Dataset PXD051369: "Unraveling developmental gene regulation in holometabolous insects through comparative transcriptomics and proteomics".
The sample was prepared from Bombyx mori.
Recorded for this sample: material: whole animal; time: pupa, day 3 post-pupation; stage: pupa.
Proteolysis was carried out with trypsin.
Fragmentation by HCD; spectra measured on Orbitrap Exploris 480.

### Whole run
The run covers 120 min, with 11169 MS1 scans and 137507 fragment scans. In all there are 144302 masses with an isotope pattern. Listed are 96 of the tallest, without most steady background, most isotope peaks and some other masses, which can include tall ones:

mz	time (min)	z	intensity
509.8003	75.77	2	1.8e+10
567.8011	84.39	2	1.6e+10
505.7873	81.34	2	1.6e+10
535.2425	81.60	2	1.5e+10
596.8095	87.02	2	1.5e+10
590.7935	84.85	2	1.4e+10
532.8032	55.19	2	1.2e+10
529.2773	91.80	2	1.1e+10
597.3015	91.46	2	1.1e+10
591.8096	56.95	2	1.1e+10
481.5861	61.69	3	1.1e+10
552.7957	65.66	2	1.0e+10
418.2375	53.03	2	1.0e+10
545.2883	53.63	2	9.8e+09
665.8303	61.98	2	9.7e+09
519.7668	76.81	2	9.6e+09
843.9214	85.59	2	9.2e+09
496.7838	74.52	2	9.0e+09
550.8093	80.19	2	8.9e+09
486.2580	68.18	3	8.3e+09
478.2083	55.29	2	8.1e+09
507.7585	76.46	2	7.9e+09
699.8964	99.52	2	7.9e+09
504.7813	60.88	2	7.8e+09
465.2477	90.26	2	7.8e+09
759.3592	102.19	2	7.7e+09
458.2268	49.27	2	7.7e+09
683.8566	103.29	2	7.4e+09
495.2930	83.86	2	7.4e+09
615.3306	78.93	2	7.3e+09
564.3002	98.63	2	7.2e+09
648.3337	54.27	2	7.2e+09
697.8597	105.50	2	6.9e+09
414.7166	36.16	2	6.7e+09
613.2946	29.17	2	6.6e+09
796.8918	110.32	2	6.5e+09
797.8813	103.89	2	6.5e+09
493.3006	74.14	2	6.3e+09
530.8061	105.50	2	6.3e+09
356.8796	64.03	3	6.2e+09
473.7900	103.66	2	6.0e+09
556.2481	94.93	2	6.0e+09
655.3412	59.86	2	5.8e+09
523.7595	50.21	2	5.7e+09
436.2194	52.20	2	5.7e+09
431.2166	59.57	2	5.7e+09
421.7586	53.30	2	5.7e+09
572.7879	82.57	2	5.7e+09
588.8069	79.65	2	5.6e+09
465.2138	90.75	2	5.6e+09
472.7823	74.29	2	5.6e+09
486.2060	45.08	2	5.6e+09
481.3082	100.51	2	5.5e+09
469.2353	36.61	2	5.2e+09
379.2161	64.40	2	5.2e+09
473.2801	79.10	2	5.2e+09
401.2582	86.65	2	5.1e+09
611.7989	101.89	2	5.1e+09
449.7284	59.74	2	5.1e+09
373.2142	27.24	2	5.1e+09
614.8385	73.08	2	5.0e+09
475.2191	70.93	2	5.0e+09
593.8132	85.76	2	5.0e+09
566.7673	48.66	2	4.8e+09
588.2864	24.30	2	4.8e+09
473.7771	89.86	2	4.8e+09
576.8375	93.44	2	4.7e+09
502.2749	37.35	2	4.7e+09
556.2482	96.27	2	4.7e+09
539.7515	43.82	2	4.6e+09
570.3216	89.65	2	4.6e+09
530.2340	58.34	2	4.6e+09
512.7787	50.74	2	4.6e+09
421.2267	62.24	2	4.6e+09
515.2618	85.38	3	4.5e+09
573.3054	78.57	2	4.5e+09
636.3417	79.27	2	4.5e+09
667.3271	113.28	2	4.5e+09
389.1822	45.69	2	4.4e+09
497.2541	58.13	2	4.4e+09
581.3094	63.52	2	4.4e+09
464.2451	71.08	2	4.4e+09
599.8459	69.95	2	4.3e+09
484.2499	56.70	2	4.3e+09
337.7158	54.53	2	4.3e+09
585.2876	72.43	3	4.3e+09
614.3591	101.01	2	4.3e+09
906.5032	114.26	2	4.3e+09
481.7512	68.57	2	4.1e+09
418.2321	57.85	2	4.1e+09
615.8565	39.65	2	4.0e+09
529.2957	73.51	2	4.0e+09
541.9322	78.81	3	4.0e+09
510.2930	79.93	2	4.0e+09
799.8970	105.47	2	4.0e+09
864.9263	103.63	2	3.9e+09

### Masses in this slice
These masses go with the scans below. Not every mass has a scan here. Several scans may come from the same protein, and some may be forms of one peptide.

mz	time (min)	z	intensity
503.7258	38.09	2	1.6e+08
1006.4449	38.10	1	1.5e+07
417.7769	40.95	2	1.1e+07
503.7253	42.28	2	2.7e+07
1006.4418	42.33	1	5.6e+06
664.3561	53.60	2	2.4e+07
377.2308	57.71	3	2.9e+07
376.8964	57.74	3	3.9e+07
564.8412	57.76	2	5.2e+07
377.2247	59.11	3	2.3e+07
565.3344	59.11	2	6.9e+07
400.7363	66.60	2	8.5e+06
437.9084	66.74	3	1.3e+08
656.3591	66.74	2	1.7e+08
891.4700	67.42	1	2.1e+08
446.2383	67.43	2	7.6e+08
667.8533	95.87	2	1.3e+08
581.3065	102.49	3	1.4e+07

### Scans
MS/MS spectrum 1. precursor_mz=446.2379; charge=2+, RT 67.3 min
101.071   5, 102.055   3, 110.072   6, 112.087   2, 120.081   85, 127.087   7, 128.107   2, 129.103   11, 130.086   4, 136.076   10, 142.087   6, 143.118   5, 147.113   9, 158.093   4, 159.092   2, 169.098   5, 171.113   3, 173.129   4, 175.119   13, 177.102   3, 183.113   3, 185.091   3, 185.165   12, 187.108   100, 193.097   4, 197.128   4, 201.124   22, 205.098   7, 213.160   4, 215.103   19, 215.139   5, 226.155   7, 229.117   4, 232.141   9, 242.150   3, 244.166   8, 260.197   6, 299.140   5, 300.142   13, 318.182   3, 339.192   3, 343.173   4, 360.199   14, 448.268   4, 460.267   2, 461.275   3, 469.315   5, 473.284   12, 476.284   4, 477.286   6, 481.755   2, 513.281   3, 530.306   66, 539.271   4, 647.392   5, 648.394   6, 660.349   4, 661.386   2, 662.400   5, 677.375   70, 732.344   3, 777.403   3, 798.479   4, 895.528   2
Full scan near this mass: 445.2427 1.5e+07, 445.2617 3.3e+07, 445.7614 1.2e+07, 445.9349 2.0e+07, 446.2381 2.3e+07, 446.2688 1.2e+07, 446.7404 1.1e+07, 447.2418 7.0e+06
Interpreted peaks: 187.108 a(2), 120.081 immonium F, 677.375 y(6), 530.306 y(5), 215.103 b(2), 360.199 y(3), 175.119 y(1), 473.284 y(4), 232.141 y(2), 205.098 internal-FG, 143.118 internal-GL-CO, 101.071 immonium Q, 343.173 y(3)-NH3, 158.093 y(1)-NH3, 660.349 y(6)-NH3, 171.113 internal-GL, 513.281 y(5)-NH3, 339.192 y(6)^2, 177.102 internal-FG-CO, 318.182 internal-FGL, 242.150 internal-LQ, 112.087 immonium R-NH3
Ranking: {"DVFGLQGR": 0.99}
From: Phenoloxidase-activating factor 2 (733001, Q1HPQ5)

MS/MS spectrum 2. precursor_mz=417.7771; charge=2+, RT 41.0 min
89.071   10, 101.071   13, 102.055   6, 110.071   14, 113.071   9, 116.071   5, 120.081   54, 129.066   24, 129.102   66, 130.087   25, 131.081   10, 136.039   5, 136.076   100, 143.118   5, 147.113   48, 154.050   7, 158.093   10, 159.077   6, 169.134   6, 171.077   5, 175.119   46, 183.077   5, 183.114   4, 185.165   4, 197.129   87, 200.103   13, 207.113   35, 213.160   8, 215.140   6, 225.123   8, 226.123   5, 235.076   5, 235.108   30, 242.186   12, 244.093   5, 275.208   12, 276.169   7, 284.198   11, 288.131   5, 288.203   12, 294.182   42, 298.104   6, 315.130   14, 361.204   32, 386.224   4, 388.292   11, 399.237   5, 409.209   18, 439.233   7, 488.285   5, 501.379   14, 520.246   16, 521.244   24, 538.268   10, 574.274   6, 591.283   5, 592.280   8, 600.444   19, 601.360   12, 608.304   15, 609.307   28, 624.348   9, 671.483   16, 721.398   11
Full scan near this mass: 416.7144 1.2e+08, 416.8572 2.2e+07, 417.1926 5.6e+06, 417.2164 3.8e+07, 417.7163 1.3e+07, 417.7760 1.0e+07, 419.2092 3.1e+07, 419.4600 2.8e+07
Interpreted peaks: 136.076 immonium Y, 129.102 y(1)-H2O, 147.113 y(1), 207.113 a(2), 235.108 b(2), 130.087 y(1)-NH3, 600.444 y(5), 671.483 y(6), 501.379 y(4), 275.208 y(2), 388.292 y(3), 284.198 internal-AVI
Ranking: {"YAVILKK": 0.99}
From: Phenoloxidase-activating factor 2 (733001, Q1HPQ5)

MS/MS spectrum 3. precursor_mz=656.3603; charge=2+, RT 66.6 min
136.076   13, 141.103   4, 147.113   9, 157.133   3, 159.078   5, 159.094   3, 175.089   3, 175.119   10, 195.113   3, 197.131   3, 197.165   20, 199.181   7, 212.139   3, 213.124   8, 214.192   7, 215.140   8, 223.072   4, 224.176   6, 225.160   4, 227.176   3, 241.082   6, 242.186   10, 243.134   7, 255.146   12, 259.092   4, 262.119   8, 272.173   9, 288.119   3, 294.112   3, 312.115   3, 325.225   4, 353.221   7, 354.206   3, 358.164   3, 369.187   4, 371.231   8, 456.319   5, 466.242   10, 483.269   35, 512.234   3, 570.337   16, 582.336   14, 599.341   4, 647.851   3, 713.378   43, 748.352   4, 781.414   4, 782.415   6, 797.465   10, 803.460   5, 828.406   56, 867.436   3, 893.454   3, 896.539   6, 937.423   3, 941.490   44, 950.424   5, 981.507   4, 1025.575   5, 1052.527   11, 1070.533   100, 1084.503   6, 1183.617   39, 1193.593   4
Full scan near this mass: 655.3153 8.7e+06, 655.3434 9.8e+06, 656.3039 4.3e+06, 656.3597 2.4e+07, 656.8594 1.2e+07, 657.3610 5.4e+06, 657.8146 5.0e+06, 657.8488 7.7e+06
Interpreted peaks: 1070.533 y(9), 828.406 y(7), 941.490 y(8), 713.378 y(6), 1183.617 y(10), 483.269 y(4), 582.336 y(5), 255.146 y(2)-NH3, 1052.527 y(9)-H2O, 466.242 y(4)-NH3, 242.186 b(2), 175.119 y(1), 272.173 y(2), 371.231 b(3), 215.140 internal-IE-CO, 243.134 internal-IE, 353.221 b(3)-H2O, 214.192 a(2), 224.176 b(2)-H2O, 599.341 b(5), 369.187 y(3)-NH3, 225.160 b(2)-NH3, 647.851 parent-NH3^2, 354.206 b(3)-NH3, 358.164 internal-EID
Ranking: {"KIEIDMVPNPR": 0.99}
From: Phenoloxidase-activating factor 2 (733001, Q1HPQ5)

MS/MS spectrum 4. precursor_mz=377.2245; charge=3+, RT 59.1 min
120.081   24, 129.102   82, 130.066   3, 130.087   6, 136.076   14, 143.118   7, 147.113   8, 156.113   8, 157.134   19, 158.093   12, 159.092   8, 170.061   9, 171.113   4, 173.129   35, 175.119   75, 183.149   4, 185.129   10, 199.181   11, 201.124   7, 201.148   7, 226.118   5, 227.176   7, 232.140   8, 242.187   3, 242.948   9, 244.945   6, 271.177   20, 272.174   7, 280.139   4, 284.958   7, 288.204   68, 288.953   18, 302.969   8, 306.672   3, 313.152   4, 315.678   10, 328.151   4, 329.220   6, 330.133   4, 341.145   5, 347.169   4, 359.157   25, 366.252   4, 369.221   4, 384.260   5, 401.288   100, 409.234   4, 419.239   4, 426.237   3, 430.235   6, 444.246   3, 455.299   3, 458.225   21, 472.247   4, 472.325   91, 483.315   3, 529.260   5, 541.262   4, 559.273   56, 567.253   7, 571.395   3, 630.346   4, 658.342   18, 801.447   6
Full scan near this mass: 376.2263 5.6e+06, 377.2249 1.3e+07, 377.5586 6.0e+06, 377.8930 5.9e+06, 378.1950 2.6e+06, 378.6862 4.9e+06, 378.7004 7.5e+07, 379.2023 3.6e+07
Interpreted peaks: 401.288 y(3), 472.325 y(4), 175.119 y(1), 288.204 y(2), 559.273 b(5), 173.129 a(2), 359.157 internal-KN(deam)D, 458.225 internal-KN(deam)DV, 271.177 y(2)-NH3, 157.134 internal-AL-CO, 658.342 b(6), 158.093 y(1)-NH3, 199.181 internal-LL-CO, 185.129 internal-AL, 143.118 internal-VA-CO, 227.176 internal-LL, 201.124 b(2), 201.148 y(3)^2, 801.447 y(7), 329.220 b(3), 384.260 y(3)-NH3, 541.262 b(5)-H2O, 171.113 internal-VA, 280.139 b(5)^2, 630.346 a(6), 571.395 y(5), 426.237 b(4)-H2O, 455.299 y(4)-NH3, 444.246 b(4), 242.187 internal-LK
Ranking: {"SLKN(deam)DVALLR": 0.99}
From: Phenoloxidase-activating factor 2 (733001, Q1HPQ5)

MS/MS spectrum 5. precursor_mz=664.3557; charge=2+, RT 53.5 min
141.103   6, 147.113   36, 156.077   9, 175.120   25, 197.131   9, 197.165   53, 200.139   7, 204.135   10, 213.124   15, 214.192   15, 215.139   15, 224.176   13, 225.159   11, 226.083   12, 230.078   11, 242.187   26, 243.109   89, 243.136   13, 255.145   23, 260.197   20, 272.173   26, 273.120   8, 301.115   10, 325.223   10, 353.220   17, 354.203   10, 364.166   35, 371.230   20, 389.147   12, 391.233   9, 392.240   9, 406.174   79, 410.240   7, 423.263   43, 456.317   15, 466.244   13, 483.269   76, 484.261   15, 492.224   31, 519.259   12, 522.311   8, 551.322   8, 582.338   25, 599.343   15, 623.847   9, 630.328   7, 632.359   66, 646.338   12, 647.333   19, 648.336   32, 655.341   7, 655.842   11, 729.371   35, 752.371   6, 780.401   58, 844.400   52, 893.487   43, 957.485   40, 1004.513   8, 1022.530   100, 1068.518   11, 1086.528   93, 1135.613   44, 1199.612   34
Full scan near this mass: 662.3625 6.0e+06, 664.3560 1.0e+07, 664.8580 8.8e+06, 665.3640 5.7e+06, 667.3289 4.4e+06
Relative to scan 3, this peptide measures about 15.99 Da heavier. Recurring here: scan 3's b(2), b(3), b(5), y(1), y(2), y(4) and y(5). Moved by the same mass: scan 3's y(6) to 729.371, y(7) to 844.400, y(8) to 957.485, y(9) to 1086.528, y(10) to 1199.612.
Interpreted peaks: 1022.530 y(9)-CH4SO, 1086.528 y(9), 483.269 y(4), 632.359 parent-CH4SO^2, 780.401 y(7)-CH4SO, 844.400 y(7), 1135.613 y(10)-CH4SO, 893.487 y(8)-CH4SO, 957.485 y(8), 729.371 y(6), 1199.612 y(10), 272.173 y(2), 242.187 b(2), 175.120 y(1), 582.338 y(5), 255.145 y(2)-NH3, 371.230 b(3), 353.220 b(3)-H2O, 214.192 a(2), 599.343 b(5), 224.176 b(2)-H2O, 466.244 y(4)-NH3, 655.842 parent-NH3^2, 1068.518 y(9)-H2O, 225.159 b(2)-NH3, 354.203 b(3)-NH3
Ranking: {"KIEIDM(ox)VPNPR": 0.99}
From: Phenoloxidase-activating factor 2 (733001, Q1HPQ5)

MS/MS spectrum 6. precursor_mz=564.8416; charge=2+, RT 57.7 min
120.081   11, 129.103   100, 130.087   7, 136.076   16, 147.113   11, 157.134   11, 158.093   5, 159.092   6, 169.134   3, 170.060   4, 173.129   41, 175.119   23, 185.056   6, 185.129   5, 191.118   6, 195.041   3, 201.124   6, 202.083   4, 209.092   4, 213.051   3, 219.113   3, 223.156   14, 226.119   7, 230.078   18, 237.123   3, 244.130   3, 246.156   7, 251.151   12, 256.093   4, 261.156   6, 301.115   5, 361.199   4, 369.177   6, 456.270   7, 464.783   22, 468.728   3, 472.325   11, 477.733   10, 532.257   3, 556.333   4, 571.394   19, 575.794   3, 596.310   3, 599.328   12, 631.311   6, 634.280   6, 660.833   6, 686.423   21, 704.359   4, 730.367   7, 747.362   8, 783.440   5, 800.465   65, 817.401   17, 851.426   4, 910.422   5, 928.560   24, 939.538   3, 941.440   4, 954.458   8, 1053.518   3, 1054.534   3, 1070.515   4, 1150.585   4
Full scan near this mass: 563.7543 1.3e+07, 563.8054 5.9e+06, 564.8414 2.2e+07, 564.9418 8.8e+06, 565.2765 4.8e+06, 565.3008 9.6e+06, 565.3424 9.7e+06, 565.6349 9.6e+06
Against scan 4, this peptide measures about 0.98 Da lighter. The peaks in common include that scan's b(2), y(1), y(4) and y(5). Shifted by that mass: scan 4's y(7) to 800.465.
Interpreted peaks: 800.465 y(7), 173.129 a(2), 928.560 y(8), 175.119 y(1), 464.783 y(8)^2, 686.423 y(6), 571.394 y(5), 472.325 y(4), 456.270 y(8)-NH3^2, 201.124 b(2), 783.440 y(7)-NH3, 158.093 y(1)-NH3, 556.333 parent-NH3^2
Ranking: {"SLKNDVALLR": 0.99}
From: Phenoloxidase-activating factor 2 (733001, Q1HPQ5)
Probable second peptide in the scan: DNAIEPVHSMPNVNR, charge 3, m/z 564.94; its peaks: 230.078 b(2), 301.115 b(3), 599.328 y(5), 730.367 y(6), 817.401 y(7), 954.458 y(8), 1150.585 y(10)

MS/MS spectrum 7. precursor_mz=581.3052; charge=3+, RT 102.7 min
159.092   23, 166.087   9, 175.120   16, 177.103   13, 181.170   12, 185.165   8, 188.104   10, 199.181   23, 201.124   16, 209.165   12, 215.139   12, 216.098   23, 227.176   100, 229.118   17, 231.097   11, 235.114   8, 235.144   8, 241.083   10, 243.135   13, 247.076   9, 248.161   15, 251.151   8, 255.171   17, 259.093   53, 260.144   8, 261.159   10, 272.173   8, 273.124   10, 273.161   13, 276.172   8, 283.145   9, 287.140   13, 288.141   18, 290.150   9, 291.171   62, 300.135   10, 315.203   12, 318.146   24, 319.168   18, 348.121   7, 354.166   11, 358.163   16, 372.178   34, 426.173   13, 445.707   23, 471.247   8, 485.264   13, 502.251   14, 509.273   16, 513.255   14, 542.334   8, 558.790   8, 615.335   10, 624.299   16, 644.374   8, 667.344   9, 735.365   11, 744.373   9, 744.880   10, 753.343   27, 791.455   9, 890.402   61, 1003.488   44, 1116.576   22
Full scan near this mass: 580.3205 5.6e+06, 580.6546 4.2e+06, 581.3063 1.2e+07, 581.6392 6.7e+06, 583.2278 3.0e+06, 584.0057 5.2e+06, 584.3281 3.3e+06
Interpreted peaks: 227.176 a(2), 890.402 y(7), 1003.488 y(8), 372.178 internal-EEI, 753.343 y(6), 445.707 y(7)^2, 1116.576 y(9), 255.171 b(2), 358.163 internal-VEE, 509.273 y(4), 624.299 y(5), 248.161 y(2), 513.255 b(4), 502.251 y(8)^2, 485.264 a(4), 735.365 y(12)-H2O^2, 354.166 internal-EEI-H2O, 744.880 y(12)^2 isotope, 615.335 y(10)^2, 744.373 y(12)^2, 471.247 internal-VEEI, 558.790 y(9)^2
Ranking: {"(ac)-LVEEIIIHEDFNTK": 0.75}
From: Phenoloxidase-activating factor 2 (733001, Q1HPQ5), if the peptide is right

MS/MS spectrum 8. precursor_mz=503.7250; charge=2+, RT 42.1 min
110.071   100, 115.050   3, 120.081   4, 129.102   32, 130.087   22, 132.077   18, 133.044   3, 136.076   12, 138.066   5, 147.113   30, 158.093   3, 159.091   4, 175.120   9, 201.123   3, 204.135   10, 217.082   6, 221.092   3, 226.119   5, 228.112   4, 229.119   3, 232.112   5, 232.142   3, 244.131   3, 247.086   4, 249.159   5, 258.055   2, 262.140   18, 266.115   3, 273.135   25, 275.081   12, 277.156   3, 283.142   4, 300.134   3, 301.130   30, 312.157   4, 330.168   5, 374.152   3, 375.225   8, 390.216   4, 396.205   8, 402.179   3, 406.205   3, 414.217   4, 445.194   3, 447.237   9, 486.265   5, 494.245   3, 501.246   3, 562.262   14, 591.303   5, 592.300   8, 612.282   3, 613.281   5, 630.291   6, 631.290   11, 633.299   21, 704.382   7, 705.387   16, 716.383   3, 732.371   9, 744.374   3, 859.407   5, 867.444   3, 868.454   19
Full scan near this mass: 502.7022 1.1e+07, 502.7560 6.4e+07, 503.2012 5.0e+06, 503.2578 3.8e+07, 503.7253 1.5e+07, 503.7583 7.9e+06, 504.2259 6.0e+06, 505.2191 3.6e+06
Interpreted peaks: 129.102 y(1)-H2O, 301.130 internal-GWG, 147.113 y(1), 130.087 y(1)-NH3, 633.299 y(6), 562.262 y(5), 275.081 b(2), 204.135 y(2), 732.371 y(7), 447.237 y(4), 390.216 y(3), 159.091 immonium W, 247.086 a(2), 133.044 immonium C(cam), 374.152 b(3), 258.055 b(2)-NH3
Ranking: {"NC(cam)VAN(deam)GWGK": 0.99}
From: Phenoloxidase-activating factor 2 (733001, Q1HPQ5)

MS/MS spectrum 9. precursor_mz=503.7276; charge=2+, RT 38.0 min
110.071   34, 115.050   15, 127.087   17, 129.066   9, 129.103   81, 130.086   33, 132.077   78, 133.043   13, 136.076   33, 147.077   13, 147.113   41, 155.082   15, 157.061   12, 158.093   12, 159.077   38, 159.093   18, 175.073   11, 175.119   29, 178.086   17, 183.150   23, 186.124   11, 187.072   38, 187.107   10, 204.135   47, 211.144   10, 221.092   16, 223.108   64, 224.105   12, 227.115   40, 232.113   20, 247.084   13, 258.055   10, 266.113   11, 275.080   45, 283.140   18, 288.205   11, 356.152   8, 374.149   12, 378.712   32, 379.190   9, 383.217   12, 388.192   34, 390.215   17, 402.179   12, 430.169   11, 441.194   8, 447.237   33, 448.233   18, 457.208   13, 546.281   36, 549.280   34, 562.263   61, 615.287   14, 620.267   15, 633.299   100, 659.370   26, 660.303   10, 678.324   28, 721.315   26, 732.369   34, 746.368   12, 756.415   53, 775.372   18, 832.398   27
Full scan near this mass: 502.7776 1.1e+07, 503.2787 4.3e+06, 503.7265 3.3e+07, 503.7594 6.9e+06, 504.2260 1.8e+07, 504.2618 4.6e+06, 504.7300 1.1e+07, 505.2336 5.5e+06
The same precursor as scan 8, but 4 min earlier. The peaks in common include that scan's b(3), y(1), y(2), y(3), y(4), y(5), y(6) and y(7).
Interpreted peaks: 633.299 y(6), 129.103 y(1)-H2O, 562.263 y(5), 204.135 y(2), 275.080 b(2), 147.113 y(1), 732.369 y(7), 447.237 y(4), 130.086 y(1)-NH3, 159.093 immonium W, 390.215 y(3), 133.043 immonium C(cam), 247.084 a(2), 374.149 b(3), 186.124 y(2)-H2O, 187.107 y(2)-NH3, 258.055 b(2)-NH3
Ranking: {"NC(cam)VAN(deam)GWGK": 0.99}
From: Phenoloxidase-activating factor 2 (733001, Q1HPQ5)

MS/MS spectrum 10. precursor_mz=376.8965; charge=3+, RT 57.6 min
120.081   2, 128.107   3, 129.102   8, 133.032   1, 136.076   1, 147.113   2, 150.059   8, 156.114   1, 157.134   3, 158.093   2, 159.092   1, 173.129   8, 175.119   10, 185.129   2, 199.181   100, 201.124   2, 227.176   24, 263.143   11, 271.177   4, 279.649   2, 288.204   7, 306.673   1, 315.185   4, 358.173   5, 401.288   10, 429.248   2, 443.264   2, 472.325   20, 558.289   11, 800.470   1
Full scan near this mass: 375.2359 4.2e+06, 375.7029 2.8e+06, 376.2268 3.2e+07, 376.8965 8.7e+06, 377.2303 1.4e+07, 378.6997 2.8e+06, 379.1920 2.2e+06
The same neutral mass as scan 6, at another charge and at about the same time. The peaks in common include scan 6's b(2), y(1), y(4) and y(7).
Interpreted peaks: 472.325 y(4), 558.289 b(5), 175.119 y(1), 401.288 y(3), 173.129 a(2), 288.204 y(2), 358.173 internal-KND, 271.177 y(2)-NH3, 279.649 b(5)^2, 158.093 y(1)-NH3, 201.124 b(2), 443.264 b(4), 800.470 y(7)
Ranking: {"SLKNDVALLR": 0.99}
From: Phenoloxidase-activating factor 2 (733001, Q1HPQ5)

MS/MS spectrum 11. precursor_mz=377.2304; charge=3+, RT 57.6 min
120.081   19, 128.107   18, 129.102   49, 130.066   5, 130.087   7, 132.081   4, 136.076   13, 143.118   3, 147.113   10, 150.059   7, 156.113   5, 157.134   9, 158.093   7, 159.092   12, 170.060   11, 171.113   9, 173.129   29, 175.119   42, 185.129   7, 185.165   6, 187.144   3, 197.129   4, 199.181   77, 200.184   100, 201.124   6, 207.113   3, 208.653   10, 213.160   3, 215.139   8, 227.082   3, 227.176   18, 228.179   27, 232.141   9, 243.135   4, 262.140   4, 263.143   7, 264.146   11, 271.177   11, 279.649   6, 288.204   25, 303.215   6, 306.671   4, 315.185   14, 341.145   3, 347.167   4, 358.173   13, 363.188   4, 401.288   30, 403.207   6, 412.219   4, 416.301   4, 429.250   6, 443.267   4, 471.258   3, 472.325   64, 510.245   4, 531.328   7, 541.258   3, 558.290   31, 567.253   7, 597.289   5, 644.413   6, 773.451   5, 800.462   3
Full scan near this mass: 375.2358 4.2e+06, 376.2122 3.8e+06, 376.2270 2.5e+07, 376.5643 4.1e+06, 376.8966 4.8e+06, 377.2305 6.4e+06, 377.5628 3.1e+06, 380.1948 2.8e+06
Interpreted peaks: 472.325 y(4), 175.119 y(1), 558.290 b(5), 401.288 y(3), 173.129 a(2), 288.204 y(2), 358.173 internal-KND, 271.177 y(2)-NH3, 158.093 y(1)-NH3, 201.124 b(2), 279.649 b(5)^2, 443.267 b(4), 541.258 b(5)-NH3, 471.258 internal-LKND, 800.462 y(7)
Ranking: {"SLKNDVALLR via the M+1 peak": 0.99}
From: Phenoloxidase-activating factor 2 (733001, Q1HPQ5)

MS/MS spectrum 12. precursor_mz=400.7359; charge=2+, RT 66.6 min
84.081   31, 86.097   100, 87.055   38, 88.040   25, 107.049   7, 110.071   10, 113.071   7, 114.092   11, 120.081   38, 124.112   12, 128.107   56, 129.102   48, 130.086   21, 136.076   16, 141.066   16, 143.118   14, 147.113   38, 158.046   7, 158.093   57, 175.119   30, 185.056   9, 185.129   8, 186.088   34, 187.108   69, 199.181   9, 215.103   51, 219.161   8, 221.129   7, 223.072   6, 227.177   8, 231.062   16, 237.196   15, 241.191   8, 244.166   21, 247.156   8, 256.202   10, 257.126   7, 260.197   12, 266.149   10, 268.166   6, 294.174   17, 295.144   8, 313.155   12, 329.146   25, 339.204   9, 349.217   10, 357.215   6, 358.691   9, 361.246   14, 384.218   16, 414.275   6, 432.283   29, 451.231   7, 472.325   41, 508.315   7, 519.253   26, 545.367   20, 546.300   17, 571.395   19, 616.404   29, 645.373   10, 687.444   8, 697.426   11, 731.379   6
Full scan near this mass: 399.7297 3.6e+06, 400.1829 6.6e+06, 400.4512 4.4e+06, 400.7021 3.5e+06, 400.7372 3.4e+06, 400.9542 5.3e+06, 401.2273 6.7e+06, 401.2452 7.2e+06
Interpreted peaks: nothing assigned
Ranking: none found

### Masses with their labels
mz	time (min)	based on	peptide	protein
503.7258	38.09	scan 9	NC(cam)VAN(deam)GWGK	Phenoloxidase-activating factor 2 (Q1HPQ5)
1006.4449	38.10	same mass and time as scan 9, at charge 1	NC(cam)VAN(deam)GWGK	Phenoloxidase-activating factor 2 (Q1HPQ5)
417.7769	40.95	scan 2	YAVILKK	Phenoloxidase-activating factor 2 (Q1HPQ5)
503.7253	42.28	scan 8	NC(cam)VAN(deam)GWGK	Phenoloxidase-activating factor 2 (Q1HPQ5)
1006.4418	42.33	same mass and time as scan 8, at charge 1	NC(cam)VAN(deam)GWGK	Phenoloxidase-activating factor 2 (Q1HPQ5)
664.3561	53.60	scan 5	KIEIDM(ox)VPNPR	Phenoloxidase-activating factor 2 (Q1HPQ5)
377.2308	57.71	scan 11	SLKNDVALLR via the M+1 peak	Phenoloxidase-activating factor 2 (Q1HPQ5)
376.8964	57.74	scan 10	SLKNDVALLR	Phenoloxidase-activating factor 2 (Q1HPQ5)
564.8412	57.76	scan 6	SLKNDVALLR	Phenoloxidase-activating factor 2 (Q1HPQ5)
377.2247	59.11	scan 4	SLKN(deam)DVALLR	Phenoloxidase-activating factor 2 (Q1HPQ5)
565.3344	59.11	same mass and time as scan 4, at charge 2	SLKN(deam)DVALLR	Phenoloxidase-activating factor 2 (Q1HPQ5)
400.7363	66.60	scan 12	no label	-
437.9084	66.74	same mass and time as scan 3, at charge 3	KIEIDMVPNPR	Phenoloxidase-activating factor 2 (Q1HPQ5)
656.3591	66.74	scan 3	KIEIDMVPNPR	Phenoloxidase-activating factor 2 (Q1HPQ5)
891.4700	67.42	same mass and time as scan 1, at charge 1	DVFGLQGR	Phenoloxidase-activating factor 2 (Q1HPQ5)
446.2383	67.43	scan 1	DVFGLQGR	Phenoloxidase-activating factor 2 (Q1HPQ5)
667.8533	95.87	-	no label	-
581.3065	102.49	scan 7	(ac)-LVEEIIIHEDFNTK (uncertain)	Phenoloxidase-activating factor 2 (Q1HPQ5), if the peptide is right

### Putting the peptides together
- Scans 1, 2, 3, 4, 5, 6, 8, 9, 10 and 11: 5 peptides of Phenoloxidase-activating factor 2 (733001, Q1HPQ5). These scans cover residues 233-242 and 270-303 of its 399 residues. Scan 7 may belong here too.